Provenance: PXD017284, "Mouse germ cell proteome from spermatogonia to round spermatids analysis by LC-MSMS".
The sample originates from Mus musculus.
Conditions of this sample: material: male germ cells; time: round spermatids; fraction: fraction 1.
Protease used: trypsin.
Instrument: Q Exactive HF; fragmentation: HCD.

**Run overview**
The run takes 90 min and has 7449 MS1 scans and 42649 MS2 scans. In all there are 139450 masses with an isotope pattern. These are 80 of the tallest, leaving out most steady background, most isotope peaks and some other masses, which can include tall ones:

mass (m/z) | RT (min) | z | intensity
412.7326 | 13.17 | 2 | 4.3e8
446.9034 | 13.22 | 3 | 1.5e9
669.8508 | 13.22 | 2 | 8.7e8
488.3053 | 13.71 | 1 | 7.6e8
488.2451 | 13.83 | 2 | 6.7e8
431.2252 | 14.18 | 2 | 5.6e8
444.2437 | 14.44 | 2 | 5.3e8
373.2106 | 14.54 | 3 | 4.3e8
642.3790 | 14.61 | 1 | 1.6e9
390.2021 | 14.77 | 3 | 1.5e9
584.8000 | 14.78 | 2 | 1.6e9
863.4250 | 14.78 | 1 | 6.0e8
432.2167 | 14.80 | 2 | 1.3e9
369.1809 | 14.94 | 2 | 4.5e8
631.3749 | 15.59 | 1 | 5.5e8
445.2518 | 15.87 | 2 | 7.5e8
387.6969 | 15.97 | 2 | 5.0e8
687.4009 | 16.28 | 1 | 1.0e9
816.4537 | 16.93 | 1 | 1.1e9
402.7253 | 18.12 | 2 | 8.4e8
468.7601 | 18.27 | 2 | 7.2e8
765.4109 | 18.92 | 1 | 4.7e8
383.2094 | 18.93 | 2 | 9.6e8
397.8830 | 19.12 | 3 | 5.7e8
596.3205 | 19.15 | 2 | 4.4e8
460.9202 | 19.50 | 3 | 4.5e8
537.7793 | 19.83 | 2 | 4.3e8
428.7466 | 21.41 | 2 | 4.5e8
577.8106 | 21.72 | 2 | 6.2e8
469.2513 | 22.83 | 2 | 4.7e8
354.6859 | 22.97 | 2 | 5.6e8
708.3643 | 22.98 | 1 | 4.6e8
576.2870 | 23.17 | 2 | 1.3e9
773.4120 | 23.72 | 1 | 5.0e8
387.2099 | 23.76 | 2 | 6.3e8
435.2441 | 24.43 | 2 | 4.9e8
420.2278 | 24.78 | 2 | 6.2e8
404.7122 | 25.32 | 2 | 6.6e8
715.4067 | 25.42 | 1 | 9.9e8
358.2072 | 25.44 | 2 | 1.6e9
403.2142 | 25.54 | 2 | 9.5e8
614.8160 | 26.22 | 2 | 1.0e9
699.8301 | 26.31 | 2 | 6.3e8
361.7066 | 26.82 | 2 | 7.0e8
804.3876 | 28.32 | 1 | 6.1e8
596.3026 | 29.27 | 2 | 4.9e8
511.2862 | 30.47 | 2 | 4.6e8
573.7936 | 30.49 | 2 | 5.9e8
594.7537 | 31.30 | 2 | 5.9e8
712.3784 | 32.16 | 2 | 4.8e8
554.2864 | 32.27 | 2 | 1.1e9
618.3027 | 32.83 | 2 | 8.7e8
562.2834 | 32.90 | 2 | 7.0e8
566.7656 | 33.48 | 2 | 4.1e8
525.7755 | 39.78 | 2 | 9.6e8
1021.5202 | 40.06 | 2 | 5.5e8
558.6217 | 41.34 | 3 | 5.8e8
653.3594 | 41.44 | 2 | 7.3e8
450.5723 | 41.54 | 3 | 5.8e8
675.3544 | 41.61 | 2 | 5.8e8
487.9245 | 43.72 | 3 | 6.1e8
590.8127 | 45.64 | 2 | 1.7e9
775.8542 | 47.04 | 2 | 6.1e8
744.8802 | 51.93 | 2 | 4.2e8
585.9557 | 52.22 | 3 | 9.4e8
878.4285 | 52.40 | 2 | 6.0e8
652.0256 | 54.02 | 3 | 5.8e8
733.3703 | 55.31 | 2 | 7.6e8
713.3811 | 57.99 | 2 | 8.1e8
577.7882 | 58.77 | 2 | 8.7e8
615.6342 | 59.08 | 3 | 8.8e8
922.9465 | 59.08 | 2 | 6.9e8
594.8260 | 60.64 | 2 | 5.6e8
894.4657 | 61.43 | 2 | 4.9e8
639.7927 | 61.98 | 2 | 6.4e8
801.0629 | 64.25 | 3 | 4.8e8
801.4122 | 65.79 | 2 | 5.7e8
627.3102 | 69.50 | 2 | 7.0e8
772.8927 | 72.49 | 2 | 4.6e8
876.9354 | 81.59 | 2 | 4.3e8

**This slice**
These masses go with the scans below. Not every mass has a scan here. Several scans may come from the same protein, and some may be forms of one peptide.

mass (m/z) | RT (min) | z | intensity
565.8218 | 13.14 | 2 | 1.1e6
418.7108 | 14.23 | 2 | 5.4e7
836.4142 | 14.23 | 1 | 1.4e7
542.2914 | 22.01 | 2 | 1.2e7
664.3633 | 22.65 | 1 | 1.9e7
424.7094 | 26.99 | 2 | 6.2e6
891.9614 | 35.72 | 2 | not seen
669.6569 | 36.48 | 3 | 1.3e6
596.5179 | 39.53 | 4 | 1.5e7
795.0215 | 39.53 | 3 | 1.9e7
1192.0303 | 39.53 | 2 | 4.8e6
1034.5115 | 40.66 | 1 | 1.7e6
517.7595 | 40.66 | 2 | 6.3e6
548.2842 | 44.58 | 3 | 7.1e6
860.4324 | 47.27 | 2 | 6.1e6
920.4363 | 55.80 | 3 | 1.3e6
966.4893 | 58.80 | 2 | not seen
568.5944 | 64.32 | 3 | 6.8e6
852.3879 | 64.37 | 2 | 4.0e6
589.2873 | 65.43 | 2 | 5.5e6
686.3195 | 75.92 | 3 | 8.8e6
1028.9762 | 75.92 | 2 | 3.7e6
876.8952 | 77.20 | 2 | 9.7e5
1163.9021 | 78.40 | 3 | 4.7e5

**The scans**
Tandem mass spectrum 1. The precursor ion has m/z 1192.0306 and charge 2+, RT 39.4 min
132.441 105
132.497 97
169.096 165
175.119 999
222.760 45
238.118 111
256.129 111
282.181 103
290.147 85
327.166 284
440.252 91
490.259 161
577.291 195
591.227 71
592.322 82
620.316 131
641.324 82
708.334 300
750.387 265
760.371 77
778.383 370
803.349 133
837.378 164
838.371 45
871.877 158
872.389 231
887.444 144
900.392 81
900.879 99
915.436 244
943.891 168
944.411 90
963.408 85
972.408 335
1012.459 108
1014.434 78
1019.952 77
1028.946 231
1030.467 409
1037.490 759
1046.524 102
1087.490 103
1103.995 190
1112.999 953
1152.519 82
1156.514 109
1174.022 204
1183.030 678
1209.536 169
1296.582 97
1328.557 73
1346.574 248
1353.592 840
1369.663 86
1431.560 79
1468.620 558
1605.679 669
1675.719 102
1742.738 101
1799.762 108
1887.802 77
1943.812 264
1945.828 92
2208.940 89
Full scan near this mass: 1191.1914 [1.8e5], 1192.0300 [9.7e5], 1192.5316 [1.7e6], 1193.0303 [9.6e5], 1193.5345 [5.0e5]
Fragment assignments:
175.119,y1 +R
290.147,y2 +D
490.259,y4 +SL
577.291,y5 +S
708.334,y6 +M
837.378,y7 +E
1037.490,y9 +SL
1152.519,y10 +D
1209.536,y11 +G
1296.582,y12 +S
1353.592,y13 +G
1468.620,y14 +D
1605.679,y15 +H
803.349,y15(2+)
1742.738,y16 +H
871.877,y16(2+)
1799.762,y17 +G
900.392,y17(2+)
943.891,y18(2+) +S
1943.812,y19 +G
972.408,y19(2+)
1028.946,y20(2+) +L
1112.999,y22(2+) +PA
1156.514,y23(2+) +S
256.129,b3 +ASP
327.166,b4 +A
440.252,b5 +L
641.324,b8 +GSG
778.383,b9 +H
915.436,b10 +H
1030.467,b11 +D
1087.490,b12 +G
1346.574,b15 +SGD
1675.719,b18 +SLE
838.371,b18(2+)
2208.940,b23
963.408,y19-H2O(2+)
1019.952,y20-H2O(2+)
1103.995,y22-H2O(2+)
238.118,b3-H2O
760.371,b9-H2O
1012.459,b11-H2O
1328.557,b15-H2O
750.387,a9
887.444,a10
1183.030,parent-H2O(2+)
169.096,int(PA)
282.181,int(PAL)
Assignment: ASPALGSGHHDGSGDSLEMSSLDR
Estimated probability: 0.99
From: Mitochondrial import receptor subunit TOM70 (Tomm70, Q9CZW5)

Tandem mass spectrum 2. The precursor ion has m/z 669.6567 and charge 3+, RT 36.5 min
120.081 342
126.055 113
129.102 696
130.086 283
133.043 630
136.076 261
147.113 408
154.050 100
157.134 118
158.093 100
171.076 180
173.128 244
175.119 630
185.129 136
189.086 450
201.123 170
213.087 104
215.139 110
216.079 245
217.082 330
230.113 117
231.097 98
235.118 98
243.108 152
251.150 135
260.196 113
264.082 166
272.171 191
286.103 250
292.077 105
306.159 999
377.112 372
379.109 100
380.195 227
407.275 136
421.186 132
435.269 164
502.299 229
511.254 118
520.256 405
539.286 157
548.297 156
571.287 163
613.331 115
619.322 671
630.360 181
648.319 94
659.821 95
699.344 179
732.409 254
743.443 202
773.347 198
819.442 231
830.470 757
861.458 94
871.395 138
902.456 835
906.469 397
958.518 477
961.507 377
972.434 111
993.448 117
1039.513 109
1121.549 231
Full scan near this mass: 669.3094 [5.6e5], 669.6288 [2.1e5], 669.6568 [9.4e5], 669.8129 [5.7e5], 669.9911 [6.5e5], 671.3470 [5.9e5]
Fragment assignments:
175.119,y1 +R
306.159,y2 +M
421.186,y3 +D
520.256,y4 +V
619.322,y5 +V
732.409,y6 +I
819.442,y7 +S
906.469,y8 +S
571.287,b6
699.344,b7 +Q
871.395,b9 +N(deam)G
972.434,b10 +T
158.093,y1-NH3
120.081,b3-H2O(2+)
243.108,int(GGQ)
Assignment: KAGGQEQN(deam)GTQSSIVVDMR as its M+1 isotope
Estimated probability: 0.90
From: DNA repair endonuclease XPF (Ercc4, Q9QZD4)

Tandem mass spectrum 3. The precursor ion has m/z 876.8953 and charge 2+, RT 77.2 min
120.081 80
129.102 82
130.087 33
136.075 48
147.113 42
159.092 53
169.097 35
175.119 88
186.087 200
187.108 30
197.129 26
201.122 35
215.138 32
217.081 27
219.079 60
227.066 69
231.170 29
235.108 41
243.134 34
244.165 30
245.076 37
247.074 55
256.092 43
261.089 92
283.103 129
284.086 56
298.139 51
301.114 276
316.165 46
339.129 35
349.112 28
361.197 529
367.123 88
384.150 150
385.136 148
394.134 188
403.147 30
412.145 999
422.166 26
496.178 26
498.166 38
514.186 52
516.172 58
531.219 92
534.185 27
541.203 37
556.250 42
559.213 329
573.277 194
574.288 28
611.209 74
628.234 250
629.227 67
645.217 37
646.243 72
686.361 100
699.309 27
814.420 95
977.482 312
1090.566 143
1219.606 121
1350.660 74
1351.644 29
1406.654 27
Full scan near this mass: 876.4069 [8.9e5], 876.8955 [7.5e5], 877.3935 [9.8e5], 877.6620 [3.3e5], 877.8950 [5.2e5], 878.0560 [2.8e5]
Fragment assignments:
175.119,y1 +R
361.197,y2 +W
573.277,y4 +PD
686.361,y5 +L
814.420,y6 +Q
977.482,y7 +Y
1090.566,y8 +I
1219.606,y9 +E
1350.660,y10 +M
245.076,b2 +EN(deam)
403.147,b4 +GT
534.185,b5 +M
556.250,y4-NH3
227.066,b2-H2O
284.086,b3-H2O
385.136,b4-H2O
516.172,b5-H2O
645.217,b6-H2O
217.081,a2
136.075,imm Y
159.092,imm W
Assignment: EN(deam)GTMEIYQLPDWR
Estimated probability: 0.95
From: Cleavage and polyadenylation specificity factor subunit 1 (Cpsf1, Q9EPU4)

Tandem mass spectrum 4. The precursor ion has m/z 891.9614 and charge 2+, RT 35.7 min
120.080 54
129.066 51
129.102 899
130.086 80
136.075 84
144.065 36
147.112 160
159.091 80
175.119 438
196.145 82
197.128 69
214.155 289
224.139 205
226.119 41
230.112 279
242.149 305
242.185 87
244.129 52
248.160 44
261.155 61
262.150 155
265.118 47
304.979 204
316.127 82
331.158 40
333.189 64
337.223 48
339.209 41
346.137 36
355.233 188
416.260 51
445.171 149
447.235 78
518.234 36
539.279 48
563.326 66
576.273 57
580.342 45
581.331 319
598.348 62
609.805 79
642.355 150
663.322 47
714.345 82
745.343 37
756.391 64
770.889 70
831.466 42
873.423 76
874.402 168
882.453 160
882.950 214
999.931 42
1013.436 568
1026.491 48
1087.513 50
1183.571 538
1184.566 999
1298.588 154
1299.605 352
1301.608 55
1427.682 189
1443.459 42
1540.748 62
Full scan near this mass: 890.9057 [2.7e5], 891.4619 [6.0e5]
Fragment assignments:
175.119,y1 +R
416.260,y3 +QI
642.355,y5 +PE
756.391,y6 +N
1183.571,y10
1298.588,y11 +D
242.149,b2 +QL
355.233,b3 +L
598.348,b5 +KD
224.139,b2-H2O
337.223,b3-H2O
580.342,b5-H2O
581.331,b5-NH3
609.805,b11-H2O(2+)
214.155,a2
882.453,parent-NH3(2+)
882.950,parent-NH3(2+)+i
1184.566,y10+i
Assignment: QLLKDPNSENPEQIR as its M+2 isotope
Estimated probability: 0.75
Alternatives: QLLKDPN(deam)SENPEQIR as its M+1 isotope (confidence 0.25)
The 1 Da shift has two readings: isotope or deamidation.
From: Telomerase-binding protein EST1A (Smg6, P61406)

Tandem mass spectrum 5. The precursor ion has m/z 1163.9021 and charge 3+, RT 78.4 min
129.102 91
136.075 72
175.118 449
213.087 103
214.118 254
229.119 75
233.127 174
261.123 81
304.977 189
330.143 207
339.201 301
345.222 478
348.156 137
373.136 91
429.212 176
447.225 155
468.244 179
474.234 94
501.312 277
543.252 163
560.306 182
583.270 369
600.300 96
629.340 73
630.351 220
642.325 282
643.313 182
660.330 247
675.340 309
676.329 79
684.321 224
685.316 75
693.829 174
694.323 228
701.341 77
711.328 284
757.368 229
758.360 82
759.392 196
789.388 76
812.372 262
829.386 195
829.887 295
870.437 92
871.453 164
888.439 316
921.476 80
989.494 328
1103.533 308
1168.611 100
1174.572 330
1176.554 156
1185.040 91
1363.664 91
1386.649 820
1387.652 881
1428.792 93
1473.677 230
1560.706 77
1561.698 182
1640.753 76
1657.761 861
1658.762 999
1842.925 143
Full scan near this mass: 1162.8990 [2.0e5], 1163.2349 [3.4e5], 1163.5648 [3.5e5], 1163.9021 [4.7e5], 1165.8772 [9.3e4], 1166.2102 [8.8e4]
Fragment assignments:
175.118,y1 +R
1657.761,b31(2+)
1185.040,y22-H2O(2+)
136.075,imm Y
Assignment: TVSLRSEETVSGLKGYVAAGTC(cam)LMQGEEVTC(cam)R as its M+1 isotope
Estimated probability: 0.35
Alternatives: GLNM(ox)AATFLGNNTAIQELFTRVSEHFSAMFR (confidence 0.10)
The evidence is split between these peptides.
From: Cleavage and polyadenylation specificity factor subunit 1 (Cpsf1, Q9EPU4), if the peptide is right

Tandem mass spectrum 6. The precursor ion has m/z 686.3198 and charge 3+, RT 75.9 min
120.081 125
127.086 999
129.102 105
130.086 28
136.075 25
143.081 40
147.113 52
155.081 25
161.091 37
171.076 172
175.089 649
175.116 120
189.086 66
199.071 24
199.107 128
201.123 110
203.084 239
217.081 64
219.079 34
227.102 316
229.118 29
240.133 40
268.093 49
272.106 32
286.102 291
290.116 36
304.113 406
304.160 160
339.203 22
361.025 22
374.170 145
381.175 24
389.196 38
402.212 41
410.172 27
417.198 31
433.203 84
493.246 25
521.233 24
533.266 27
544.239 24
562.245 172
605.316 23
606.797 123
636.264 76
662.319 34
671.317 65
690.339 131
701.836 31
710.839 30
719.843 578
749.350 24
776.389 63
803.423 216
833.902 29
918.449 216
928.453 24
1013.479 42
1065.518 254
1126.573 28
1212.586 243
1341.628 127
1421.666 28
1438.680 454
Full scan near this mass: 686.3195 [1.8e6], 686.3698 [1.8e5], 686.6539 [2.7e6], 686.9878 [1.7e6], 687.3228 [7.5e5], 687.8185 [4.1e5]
Fragment assignments:
175.116,y1 +R
304.160,y2 +E
433.203,y3 +E
562.245,y4 +E
690.339,y5 +K
803.423,y6 +L
402.212,y6(2+)
918.449,y7 +D
1065.518,y8 +F
533.266,y8(2+)
1212.586,y9 +F
606.797,y9(2+)
1341.628,y10 +E
671.317,y10(2+)
1438.680,y11 +P
719.843,y11(2+)
776.389,y12(2+) +L
833.902,y13(2+) +D
203.084,b2 +AM
290.116,b3 +S
544.239,y4-H2O
1421.666,y11-NH3
710.839,y11-H2O(2+)
272.106,b3-H2O
175.089,a2
161.091,int(ST-CO)
171.076,int(ST-H2O)
189.086,int(ST)
199.071,int(TD-H2O)
199.107,int(PE-CO)
201.123,int(DL-CO)
217.081,int(TD)
219.079,int(MS)
227.102,int(PE)
229.118,int(DL)
286.102,int(STD-H2O)
304.113,int(STD)
374.170,int(PEF)
410.172,int(FFD)
417.198,int(STDL)
636.264,int(PEFFD)
749.350,int(PEFFDL)
120.081,imm F
Assignment: AMSTDLPEFFDLKEEER
Estimated probability: 0.99
From: Dynein axonemal assembly factor 4 (Dnaaf4, Q8R368)

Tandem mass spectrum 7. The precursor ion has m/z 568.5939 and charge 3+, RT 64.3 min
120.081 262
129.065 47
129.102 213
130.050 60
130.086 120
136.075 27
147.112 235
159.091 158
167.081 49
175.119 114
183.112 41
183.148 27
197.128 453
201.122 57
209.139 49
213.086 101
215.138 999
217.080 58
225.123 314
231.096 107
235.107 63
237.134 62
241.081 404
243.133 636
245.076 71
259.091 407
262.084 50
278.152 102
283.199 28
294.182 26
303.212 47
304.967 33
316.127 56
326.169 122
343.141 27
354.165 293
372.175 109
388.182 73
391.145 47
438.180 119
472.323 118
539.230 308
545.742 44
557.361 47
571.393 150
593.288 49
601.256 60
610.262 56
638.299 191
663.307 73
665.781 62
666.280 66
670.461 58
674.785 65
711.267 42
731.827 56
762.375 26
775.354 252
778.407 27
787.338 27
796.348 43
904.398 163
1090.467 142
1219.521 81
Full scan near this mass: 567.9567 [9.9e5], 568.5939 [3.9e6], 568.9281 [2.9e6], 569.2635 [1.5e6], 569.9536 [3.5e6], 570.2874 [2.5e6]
Fragment assignments:
147.112,y1 +K
278.152,y2 +M
438.180,y3 +C(cam)
539.230,y4 +T
638.299,y5 +V
775.354,y6 +H
388.182,y6(2+)
904.398,y7 +E
1090.467,y8 +W
545.742,y8(2+)
1219.521,y9 +E
610.262,y9(2+)
674.785,y10(2+) +E
243.133,b2 +IE
129.102,y1-H2O
130.086,y1-NH3
601.256,y9-H2O(2+)
665.781,y10-H2O(2+)
787.338,y12-NH3(2+)
225.123,b2-H2O
215.138,a2
183.112,int(VT-H2O)
201.122,int(VT)
209.139,int(HV-CO)
231.096,int(EE-CO)
237.134,int(HV)
241.081,int(EE-H2O)
259.091,int(EE)
262.084,int(TC(cam))
316.127,int(EW)
354.165,int(ELE-H2O)
372.175,int(ELE)
159.091,imm W
666.280,y10-H2O(2+)+i
Assignment: IELEEWEHVTC(cam)MK
Estimated probability: 0.99
From: Cleavage and polyadenylation specificity factor subunit 1 (Cpsf1, Q9EPU4)

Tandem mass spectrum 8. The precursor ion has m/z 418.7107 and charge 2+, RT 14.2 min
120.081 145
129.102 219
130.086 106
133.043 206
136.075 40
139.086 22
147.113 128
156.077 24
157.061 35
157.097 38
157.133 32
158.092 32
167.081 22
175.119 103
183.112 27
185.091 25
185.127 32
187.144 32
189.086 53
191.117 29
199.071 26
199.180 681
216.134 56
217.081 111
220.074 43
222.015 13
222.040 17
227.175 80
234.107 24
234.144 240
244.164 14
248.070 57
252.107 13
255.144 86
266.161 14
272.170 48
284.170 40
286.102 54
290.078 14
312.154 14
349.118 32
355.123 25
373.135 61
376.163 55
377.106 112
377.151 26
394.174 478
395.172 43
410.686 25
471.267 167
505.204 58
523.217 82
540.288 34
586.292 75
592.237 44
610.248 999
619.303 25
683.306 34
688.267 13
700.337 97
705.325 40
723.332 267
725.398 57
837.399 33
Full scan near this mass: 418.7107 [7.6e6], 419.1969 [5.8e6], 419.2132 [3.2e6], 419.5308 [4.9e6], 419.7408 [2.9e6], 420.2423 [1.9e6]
Fragment assignments:
147.113,y1 +K
234.144,y2 +S
394.174,y3 +C(cam)
523.217,y4 +E
610.248,y5 +S
723.332,y6 +I
227.175,b2 +II
129.102,y1-H2O
130.086,y1-NH3
216.134,y2-H2O
376.163,y3-H2O
377.151,y3-NH3
505.204,y4-H2O
592.237,y5-H2O
705.325,y6-H2O
199.180,a2
189.086,int(SE-CO)
199.071,int(SE-H2O)
217.081,int(SE)
220.074,int(C(cam)S-CO)
248.070,int(C(cam)S)
290.078,int(EC(cam))
133.043,imm C(cam)
Assignment: IISEC(cam)SK
Estimated probability: 0.95
From: Mitochondrial import receptor subunit TOM70 (Tomm70, Q9CZW5) (or a close relative)

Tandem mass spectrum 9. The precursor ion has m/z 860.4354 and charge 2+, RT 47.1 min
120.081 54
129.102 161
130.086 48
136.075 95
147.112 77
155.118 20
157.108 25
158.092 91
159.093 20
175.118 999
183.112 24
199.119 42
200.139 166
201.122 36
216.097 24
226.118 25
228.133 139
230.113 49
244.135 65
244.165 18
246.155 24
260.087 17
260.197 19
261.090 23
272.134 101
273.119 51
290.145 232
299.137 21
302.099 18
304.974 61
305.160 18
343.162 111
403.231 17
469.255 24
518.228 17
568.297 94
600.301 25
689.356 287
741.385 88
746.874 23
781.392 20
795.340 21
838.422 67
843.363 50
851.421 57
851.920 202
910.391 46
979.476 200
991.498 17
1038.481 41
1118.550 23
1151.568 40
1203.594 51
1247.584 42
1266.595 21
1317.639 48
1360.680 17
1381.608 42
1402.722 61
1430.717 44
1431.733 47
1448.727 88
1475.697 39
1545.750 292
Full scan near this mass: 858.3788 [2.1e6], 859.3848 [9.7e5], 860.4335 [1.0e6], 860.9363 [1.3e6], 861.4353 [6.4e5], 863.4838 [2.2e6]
Fragment assignments:
175.118,y1 +R
290.145,y2 +D
403.231,y3 +L
1317.639,b12
1430.717,b13 +L
1545.750,b14 +D
157.108,y1-H2O
158.092,y1-NH3
272.134,y2-H2O
273.119,y2-NH3
1402.722,a13
851.421,parent-H2O(2+)
851.920,parent-NH3(2+)
Assignment: KMASDQEQLASKLDR
Estimated probability: 0.15
Alternatives: NLDIERPTYTNLNR as its M+1 isotope (confidence 0.15)
The evidence is split between these peptides.
From: Trinucleotide repeat-containing gene 18 protein (Tnrc18, Q80WC3), if the peptide is right

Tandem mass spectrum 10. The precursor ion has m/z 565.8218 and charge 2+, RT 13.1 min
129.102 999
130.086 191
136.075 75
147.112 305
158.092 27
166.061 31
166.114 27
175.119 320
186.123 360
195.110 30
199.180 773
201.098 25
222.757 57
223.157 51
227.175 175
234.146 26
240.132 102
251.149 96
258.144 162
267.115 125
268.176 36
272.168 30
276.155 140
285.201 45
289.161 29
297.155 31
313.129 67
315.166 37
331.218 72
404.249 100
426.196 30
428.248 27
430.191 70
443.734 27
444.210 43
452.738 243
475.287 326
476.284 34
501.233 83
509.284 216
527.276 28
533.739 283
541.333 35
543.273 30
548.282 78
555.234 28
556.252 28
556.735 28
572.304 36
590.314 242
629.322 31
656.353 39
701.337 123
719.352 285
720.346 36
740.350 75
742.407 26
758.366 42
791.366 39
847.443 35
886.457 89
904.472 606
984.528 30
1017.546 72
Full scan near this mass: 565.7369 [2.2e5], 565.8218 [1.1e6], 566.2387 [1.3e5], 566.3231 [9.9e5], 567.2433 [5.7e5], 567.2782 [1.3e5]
Fragment assignments:
147.112,y1 +K
276.155,y2 +E
404.249,y3 +K
475.287,y4 +A
590.314,y5 +N(deam)
719.352,y6 +E
847.443,y7 +K
904.472,y8 +G
452.738,y8(2+)
1017.546,y9 +L
509.284,y9(2+)
227.175,b2 +LL
541.333,b5 +GKE
656.353,b6 +N(deam)
428.248,b8(2+) +AK
984.528,b9 +E
129.102,y1-H2O
130.086,y1-NH3
258.144,y2-H2O
572.304,y5-H2O
701.337,y6-H2O
886.457,y8-H2O
443.734,y8-H2O(2+)
199.180,a2
186.123,int(GK)
297.155,int(GKE-H2O)
315.166,int(GKE)
430.191,int(GKEN(deam))
444.210,int(KEN(deam)A)
Assignment: LLGKEN(deam)AKEK
Estimated probability: 0.99
From: Mitochondrial import receptor subunit TOM70 (Tomm70, Q9CZW5)

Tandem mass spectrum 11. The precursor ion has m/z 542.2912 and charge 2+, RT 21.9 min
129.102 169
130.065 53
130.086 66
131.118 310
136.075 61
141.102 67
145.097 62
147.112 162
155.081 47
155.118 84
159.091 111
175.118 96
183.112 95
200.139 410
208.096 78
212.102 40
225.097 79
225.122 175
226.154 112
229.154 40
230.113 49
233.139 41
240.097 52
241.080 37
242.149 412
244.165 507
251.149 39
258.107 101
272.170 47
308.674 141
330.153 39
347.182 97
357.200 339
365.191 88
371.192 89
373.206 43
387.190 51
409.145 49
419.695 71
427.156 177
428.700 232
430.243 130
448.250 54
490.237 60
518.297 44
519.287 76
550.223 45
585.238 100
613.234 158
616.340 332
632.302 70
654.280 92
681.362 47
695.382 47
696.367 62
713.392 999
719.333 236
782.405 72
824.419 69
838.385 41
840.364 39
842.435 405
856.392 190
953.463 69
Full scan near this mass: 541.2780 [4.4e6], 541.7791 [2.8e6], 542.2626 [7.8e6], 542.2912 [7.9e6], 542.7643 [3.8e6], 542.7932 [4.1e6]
Fragment assignments:
175.118,y1 +R
448.250,y4 +SSV
519.287,y5 +A
616.340,y6 +P
308.674,y6(2+)
713.392,y7 +P
357.200,y7(2+)
842.435,y8 +E
242.149,b2 +LQ
371.192,b3 +E
430.243,y4-H2O
695.382,y7-H2O
696.367,y7-NH3
824.419,y8-H2O
953.463,y9-NH3
225.122,b2-NH3
230.113,int(QE-CO)
240.097,int(QE-H2O)
258.107,int(QE)
Assignment: LQEPPASSVR
Estimated probability: 0.99
From: Cleavage and polyadenylation specificity factor subunit 1 (Cpsf1, Q9EPU4)
Probably mixed in: NIHSSDWPK, charge 2, m/z 542.26; its peaks: y1 147.112, y2 244.165, b3 365.191, y5 632.302, b6 654.280, y6 719.333, b7 840.364, y7 856.392

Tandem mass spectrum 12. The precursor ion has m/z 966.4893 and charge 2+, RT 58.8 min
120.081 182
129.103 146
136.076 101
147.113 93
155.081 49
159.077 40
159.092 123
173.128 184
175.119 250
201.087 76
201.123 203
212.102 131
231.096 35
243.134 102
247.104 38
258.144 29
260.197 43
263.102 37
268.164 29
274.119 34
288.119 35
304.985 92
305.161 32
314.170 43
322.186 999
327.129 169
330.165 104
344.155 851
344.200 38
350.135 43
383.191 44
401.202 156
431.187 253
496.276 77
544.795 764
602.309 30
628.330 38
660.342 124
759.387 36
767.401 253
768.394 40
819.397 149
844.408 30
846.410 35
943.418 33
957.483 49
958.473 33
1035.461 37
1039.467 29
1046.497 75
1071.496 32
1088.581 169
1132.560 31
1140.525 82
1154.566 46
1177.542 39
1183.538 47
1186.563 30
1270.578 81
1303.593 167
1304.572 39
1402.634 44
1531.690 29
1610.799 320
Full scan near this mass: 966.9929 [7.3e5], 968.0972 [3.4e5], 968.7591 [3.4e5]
Fragment assignments:
175.119,y1 +R
322.186,y2 +F
819.397,y7
1088.581,y9 +LR
544.795,y9(2+)
602.309,y10(2+) +N(deam)
759.387,y13(2+) +NVT
628.330,b6
844.408,b8 +TN(deam)
957.483,b9 +L
1610.799,b15
305.161,y2-NH3
958.473,y8-NH3
155.081,b2-H2O
268.164,b3-H2O
173.128,int(VT-CO)
201.123,int(VT)
243.134,int(LE)
263.102,int(DF)
330.165,int(TN(deam)L)
383.191,int(PVGE)
120.081,imm F
Assignment: ATLENVTN(deam)LRPVGEDFR
Estimated probability: 0.99
From: CXXC motif containing zinc binding protein (Czib, Q8BHG2)

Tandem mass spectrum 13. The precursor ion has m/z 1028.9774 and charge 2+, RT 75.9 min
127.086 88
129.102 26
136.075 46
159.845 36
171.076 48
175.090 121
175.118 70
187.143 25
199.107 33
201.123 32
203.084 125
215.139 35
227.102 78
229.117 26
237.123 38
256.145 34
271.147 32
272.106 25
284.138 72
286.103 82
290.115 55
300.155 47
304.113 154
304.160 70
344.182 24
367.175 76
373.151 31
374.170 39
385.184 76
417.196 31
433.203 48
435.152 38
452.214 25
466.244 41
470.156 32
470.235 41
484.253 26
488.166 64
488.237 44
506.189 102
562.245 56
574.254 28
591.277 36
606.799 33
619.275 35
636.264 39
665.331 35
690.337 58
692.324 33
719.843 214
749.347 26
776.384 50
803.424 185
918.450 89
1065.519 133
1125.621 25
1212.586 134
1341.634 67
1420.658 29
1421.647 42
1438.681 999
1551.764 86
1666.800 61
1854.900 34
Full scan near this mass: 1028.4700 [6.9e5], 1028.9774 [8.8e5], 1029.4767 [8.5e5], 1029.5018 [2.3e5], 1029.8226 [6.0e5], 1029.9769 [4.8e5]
The same neutral mass as scan 6, at another charge and at about the same time. Shared peaks include that scan's y7, y8, y9, y9(2+), y10, y11, y11(2+) and y12(2+).
Fragment assignments:
175.118,y1 +R
304.160,y2 +E
433.203,y3 +E
562.245,y4 +E
690.337,y5 +K
803.424,y6 +L
918.450,y7 +D
1065.519,y8 +F
1212.586,y9 +F
606.799,y9(2+)
1341.634,y10 +E
1438.681,y11 +P
719.843,y11(2+)
1551.764,y12 +L
776.384,y12(2+)
1666.800,y13 +D
203.084,b2 +AM
290.115,b3 +S
506.189,b5 +TD
619.275,b6 +L
1420.658,y11-H2O
1421.647,y11-NH3
272.106,b3-H2O
373.151,b4-H2O
175.090,a2
591.277,a6
199.107,int(PE-CO)
201.123,int(DL-CO)
227.102,int(PE)
229.117,int(DL)
286.103,int(STD-H2O)
304.113,int(STD)
374.170,int(PEF)
417.196,int(STDL)
435.152,int(MSTD)
636.264,int(PEFFD)
749.347,int(PEFFDL)
Assignment: AMSTDLPEFFDLKEEER
Estimated probability: 0.99
From: Dynein axonemal assembly factor 4 (Dnaaf4, Q8R368)

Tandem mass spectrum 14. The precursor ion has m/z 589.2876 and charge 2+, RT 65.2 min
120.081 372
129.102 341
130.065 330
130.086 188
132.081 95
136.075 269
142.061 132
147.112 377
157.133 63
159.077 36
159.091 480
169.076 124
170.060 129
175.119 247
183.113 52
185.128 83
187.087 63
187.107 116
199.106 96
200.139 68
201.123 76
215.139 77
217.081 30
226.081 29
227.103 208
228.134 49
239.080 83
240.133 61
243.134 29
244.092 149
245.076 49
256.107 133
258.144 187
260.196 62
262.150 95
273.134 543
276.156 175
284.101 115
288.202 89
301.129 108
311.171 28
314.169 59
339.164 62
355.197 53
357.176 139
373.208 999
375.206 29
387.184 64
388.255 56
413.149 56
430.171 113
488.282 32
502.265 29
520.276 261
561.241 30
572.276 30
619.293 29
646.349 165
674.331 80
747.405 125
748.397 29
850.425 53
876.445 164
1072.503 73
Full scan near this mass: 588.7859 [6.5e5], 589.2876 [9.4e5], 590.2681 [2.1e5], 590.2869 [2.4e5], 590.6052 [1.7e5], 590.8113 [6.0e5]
Fragment assignments:
147.112,y1 +K
276.156,y2 +E
373.208,y3 +P
520.276,y4 +F
747.405,y6 +NI
876.445,y7 +E
301.129,b2 +NW
430.171,b3 +E
129.102,y1-H2O
130.086,y1-NH3
258.144,y2-H2O
355.197,y3-H2O
502.265,y4-H2O
284.101,b2-NH3
413.149,b3-NH3
273.134,a2
199.106,int(PE-CO)
200.139,int(NI-CO)
226.081,int(EN-H2O)
227.103,int(PE)
228.134,int(NI)
244.092,int(EN)
339.164,int(ENI-H2O)
357.176,int(ENI)
120.081,imm F
159.091,imm W
Assignment: NWENIFPEK as its M+1 isotope
Estimated probability: 0.98
From: Dynein axonemal assembly factor 4 (Dnaaf4, Q8R368)

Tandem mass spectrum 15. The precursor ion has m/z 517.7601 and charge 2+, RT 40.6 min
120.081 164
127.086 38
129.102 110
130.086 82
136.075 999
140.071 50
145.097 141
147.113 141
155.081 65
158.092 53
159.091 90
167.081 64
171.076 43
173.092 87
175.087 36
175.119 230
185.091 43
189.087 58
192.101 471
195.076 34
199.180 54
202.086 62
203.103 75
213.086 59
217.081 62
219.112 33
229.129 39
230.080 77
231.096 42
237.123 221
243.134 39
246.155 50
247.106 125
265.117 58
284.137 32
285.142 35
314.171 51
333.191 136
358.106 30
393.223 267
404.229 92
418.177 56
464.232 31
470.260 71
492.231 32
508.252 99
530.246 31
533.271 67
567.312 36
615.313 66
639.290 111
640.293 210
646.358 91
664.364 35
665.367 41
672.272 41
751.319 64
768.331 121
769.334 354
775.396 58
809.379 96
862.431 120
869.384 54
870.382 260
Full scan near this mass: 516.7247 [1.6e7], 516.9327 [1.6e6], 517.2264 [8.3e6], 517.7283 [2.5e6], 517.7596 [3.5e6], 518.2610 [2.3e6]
Fragment assignments:
147.113,y1 +K
333.191,y2 +W
404.229,y3 +A
533.271,y4 +E
646.358,y5 +L
775.396,y6 +E
862.431,y7 +S
173.092,b2 +AT
129.102,y1-H2O
130.086,y1-NH3
155.081,b2-H2O
145.097,a2
314.171,int(LEA)
159.091,imm W
Assignment: ATSELEAWK
Estimated probability: 0.99
From: Dynein axonemal assembly factor 4 (Dnaaf4, Q8R368)
Probably mixed in: YTEMDFAR, charge 2, m/z 516.72; its peaks: y1 175.119, y2 246.155, b2 265.117, y3 393.223, y4 508.252, y5 639.290, y6 768.331, y7 869.384

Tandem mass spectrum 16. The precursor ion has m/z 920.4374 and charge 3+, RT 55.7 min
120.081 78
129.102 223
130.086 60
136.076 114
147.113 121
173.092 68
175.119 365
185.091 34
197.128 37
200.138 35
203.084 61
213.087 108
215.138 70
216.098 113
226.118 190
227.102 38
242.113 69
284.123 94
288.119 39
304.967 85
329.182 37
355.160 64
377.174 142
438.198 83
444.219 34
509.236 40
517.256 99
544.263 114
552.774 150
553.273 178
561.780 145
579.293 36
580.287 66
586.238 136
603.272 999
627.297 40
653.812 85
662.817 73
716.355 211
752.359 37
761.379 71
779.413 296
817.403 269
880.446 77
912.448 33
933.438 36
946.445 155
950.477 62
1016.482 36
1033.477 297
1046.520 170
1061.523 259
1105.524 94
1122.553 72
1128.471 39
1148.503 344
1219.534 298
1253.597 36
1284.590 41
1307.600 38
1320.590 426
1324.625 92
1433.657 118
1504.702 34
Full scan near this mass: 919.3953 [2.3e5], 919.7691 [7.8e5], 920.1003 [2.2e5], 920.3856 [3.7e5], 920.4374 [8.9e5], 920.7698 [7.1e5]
Fragment assignments:
175.119,y1 +R
377.174,y3 +SD
603.272,y5 +PE
716.355,y6 +L
817.403,y7 +T
946.445,y8 +E
1033.477,y9 +S
1148.503,y10 +D
1219.534,y11 +A
1320.590,y12 +T
1504.702,y14 +AI
1122.553,b11
561.780,b11(2+)
1253.597,b12 +M
627.297,b12(2+)
1324.625,b13 +A
662.817,b13(2+)
226.118,b4-NH3(2+)
579.293,b5-NH3
933.438,b9-NH3
517.256,b10-H2O(2+)
1105.524,b11-NH3
552.774,b11-H2O(2+)
1307.600,b13-NH3
653.812,b13-H2O(2+)
173.092,int(AT)
185.091,int(PD-CO)
197.128,int(IT-H2O)
203.084,int(AM)
213.087,int(PD)
215.138,int(IT)
227.102,int(PE)
284.123,int(PDA)
288.119,int(TAD)
355.160,int(PDAA)
438.198,int(PQPD)
509.236,int(PQPDA)
553.273,b11-H2O(2+)+i
Assignment: QNKPQPDAATAMAITADSETLPESDR as its M+2 isotope
Estimated probability: 0.99
From: DNA repair endonuclease XPF (Ercc4, Q9QZD4)

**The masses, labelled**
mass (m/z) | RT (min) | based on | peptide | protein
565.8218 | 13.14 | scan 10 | LLGKEN(deam)AKEK | Tomm70
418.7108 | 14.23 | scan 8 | IISEC(cam)SK | Tomm70 (or a close relative)
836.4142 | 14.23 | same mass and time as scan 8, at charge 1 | IISEC(cam)SK | Tomm70 (or a close relative)
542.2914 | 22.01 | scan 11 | LQEPPASSVR | Cpsf1
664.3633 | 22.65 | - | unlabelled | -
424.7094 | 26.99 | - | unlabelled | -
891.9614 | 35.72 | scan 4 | QLLKDPNSENPEQIR as its M+2 isotope (uncertain) | Smg6
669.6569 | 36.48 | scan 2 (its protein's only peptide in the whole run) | KAGGQEQN(deam)GTQSSIVVDMR as its M+1 isotope | Ercc4 (rests on one peptide)
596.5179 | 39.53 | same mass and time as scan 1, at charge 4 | ASPALGSGHHDGSGDSLEMSSLDR | Tomm70
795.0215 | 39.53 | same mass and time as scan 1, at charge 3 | ASPALGSGHHDGSGDSLEMSSLDR | Tomm70
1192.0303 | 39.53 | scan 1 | ASPALGSGHHDGSGDSLEMSSLDR | Tomm70
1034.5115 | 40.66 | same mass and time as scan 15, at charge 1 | ATSELEAWK | Dnaaf4
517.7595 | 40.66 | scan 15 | ATSELEAWK | Dnaaf4
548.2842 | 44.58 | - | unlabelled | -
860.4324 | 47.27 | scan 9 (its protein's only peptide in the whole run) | KMASDQEQLASKLDR (only a guess) | Tnrc18, if the peptide is right (rests on one peptide)
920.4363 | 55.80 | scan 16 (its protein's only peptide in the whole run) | QNKPQPDAATAMAITADSETLPESDR as its M+2 isotope | Ercc4 (rests on one peptide)
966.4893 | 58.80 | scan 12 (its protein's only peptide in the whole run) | ATLENVTN(deam)LRPVGEDFR | Czib (rests on one peptide)
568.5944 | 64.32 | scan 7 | IELEEWEHVTC(cam)MK | Cpsf1
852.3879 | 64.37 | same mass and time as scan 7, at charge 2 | IELEEWEHVTC(cam)MK | Cpsf1
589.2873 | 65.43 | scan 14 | NWENIFPEK as its M+1 isotope | Dnaaf4
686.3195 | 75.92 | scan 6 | AMSTDLPEFFDLKEEER | Dnaaf4
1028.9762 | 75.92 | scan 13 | AMSTDLPEFFDLKEEER | Dnaaf4
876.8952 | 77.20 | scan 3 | EN(deam)GTMEIYQLPDWR | Cpsf1
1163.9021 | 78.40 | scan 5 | TVSLRSEETVSGLKGYVAAGTC(cam)LMQGEEVTC(cam)R as its M+1 isotope (only a guess) | Cpsf1, if the peptide is right

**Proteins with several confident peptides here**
- Scans 1, 8 and 10: 3 peptides of Mitochondrial import receptor subunit TOM70 (Tomm70, Q9CZW5). These scans cover residues 93-116, 237-246 and 316-322 of its 611 residues. 1 of the peptides could also come from a close relative.
- Scans 2 and 16: 2 peptides of DNA repair endonuclease XPF (Ercc4, Q9QZD4). These scans cover residues 672-690 and 819-844 of its 917 residues.
- Scans 3, 7 and 11: 3 peptides of Cleavage and polyadenylation specificity factor subunit 1 (Cpsf1, Q9EPU4). These scans cover residues 400-409, 788-801 and 1090-1102 of its 1441 residues. Scan 5 may belong here too.
- Scans 6, 13, 14 and 15: 3 peptides of Dynein axonemal assembly factor 4 (Dnaaf4, Q8R368). These scans cover residues 155-163, 213-221 and 270-286 of its 420 residues.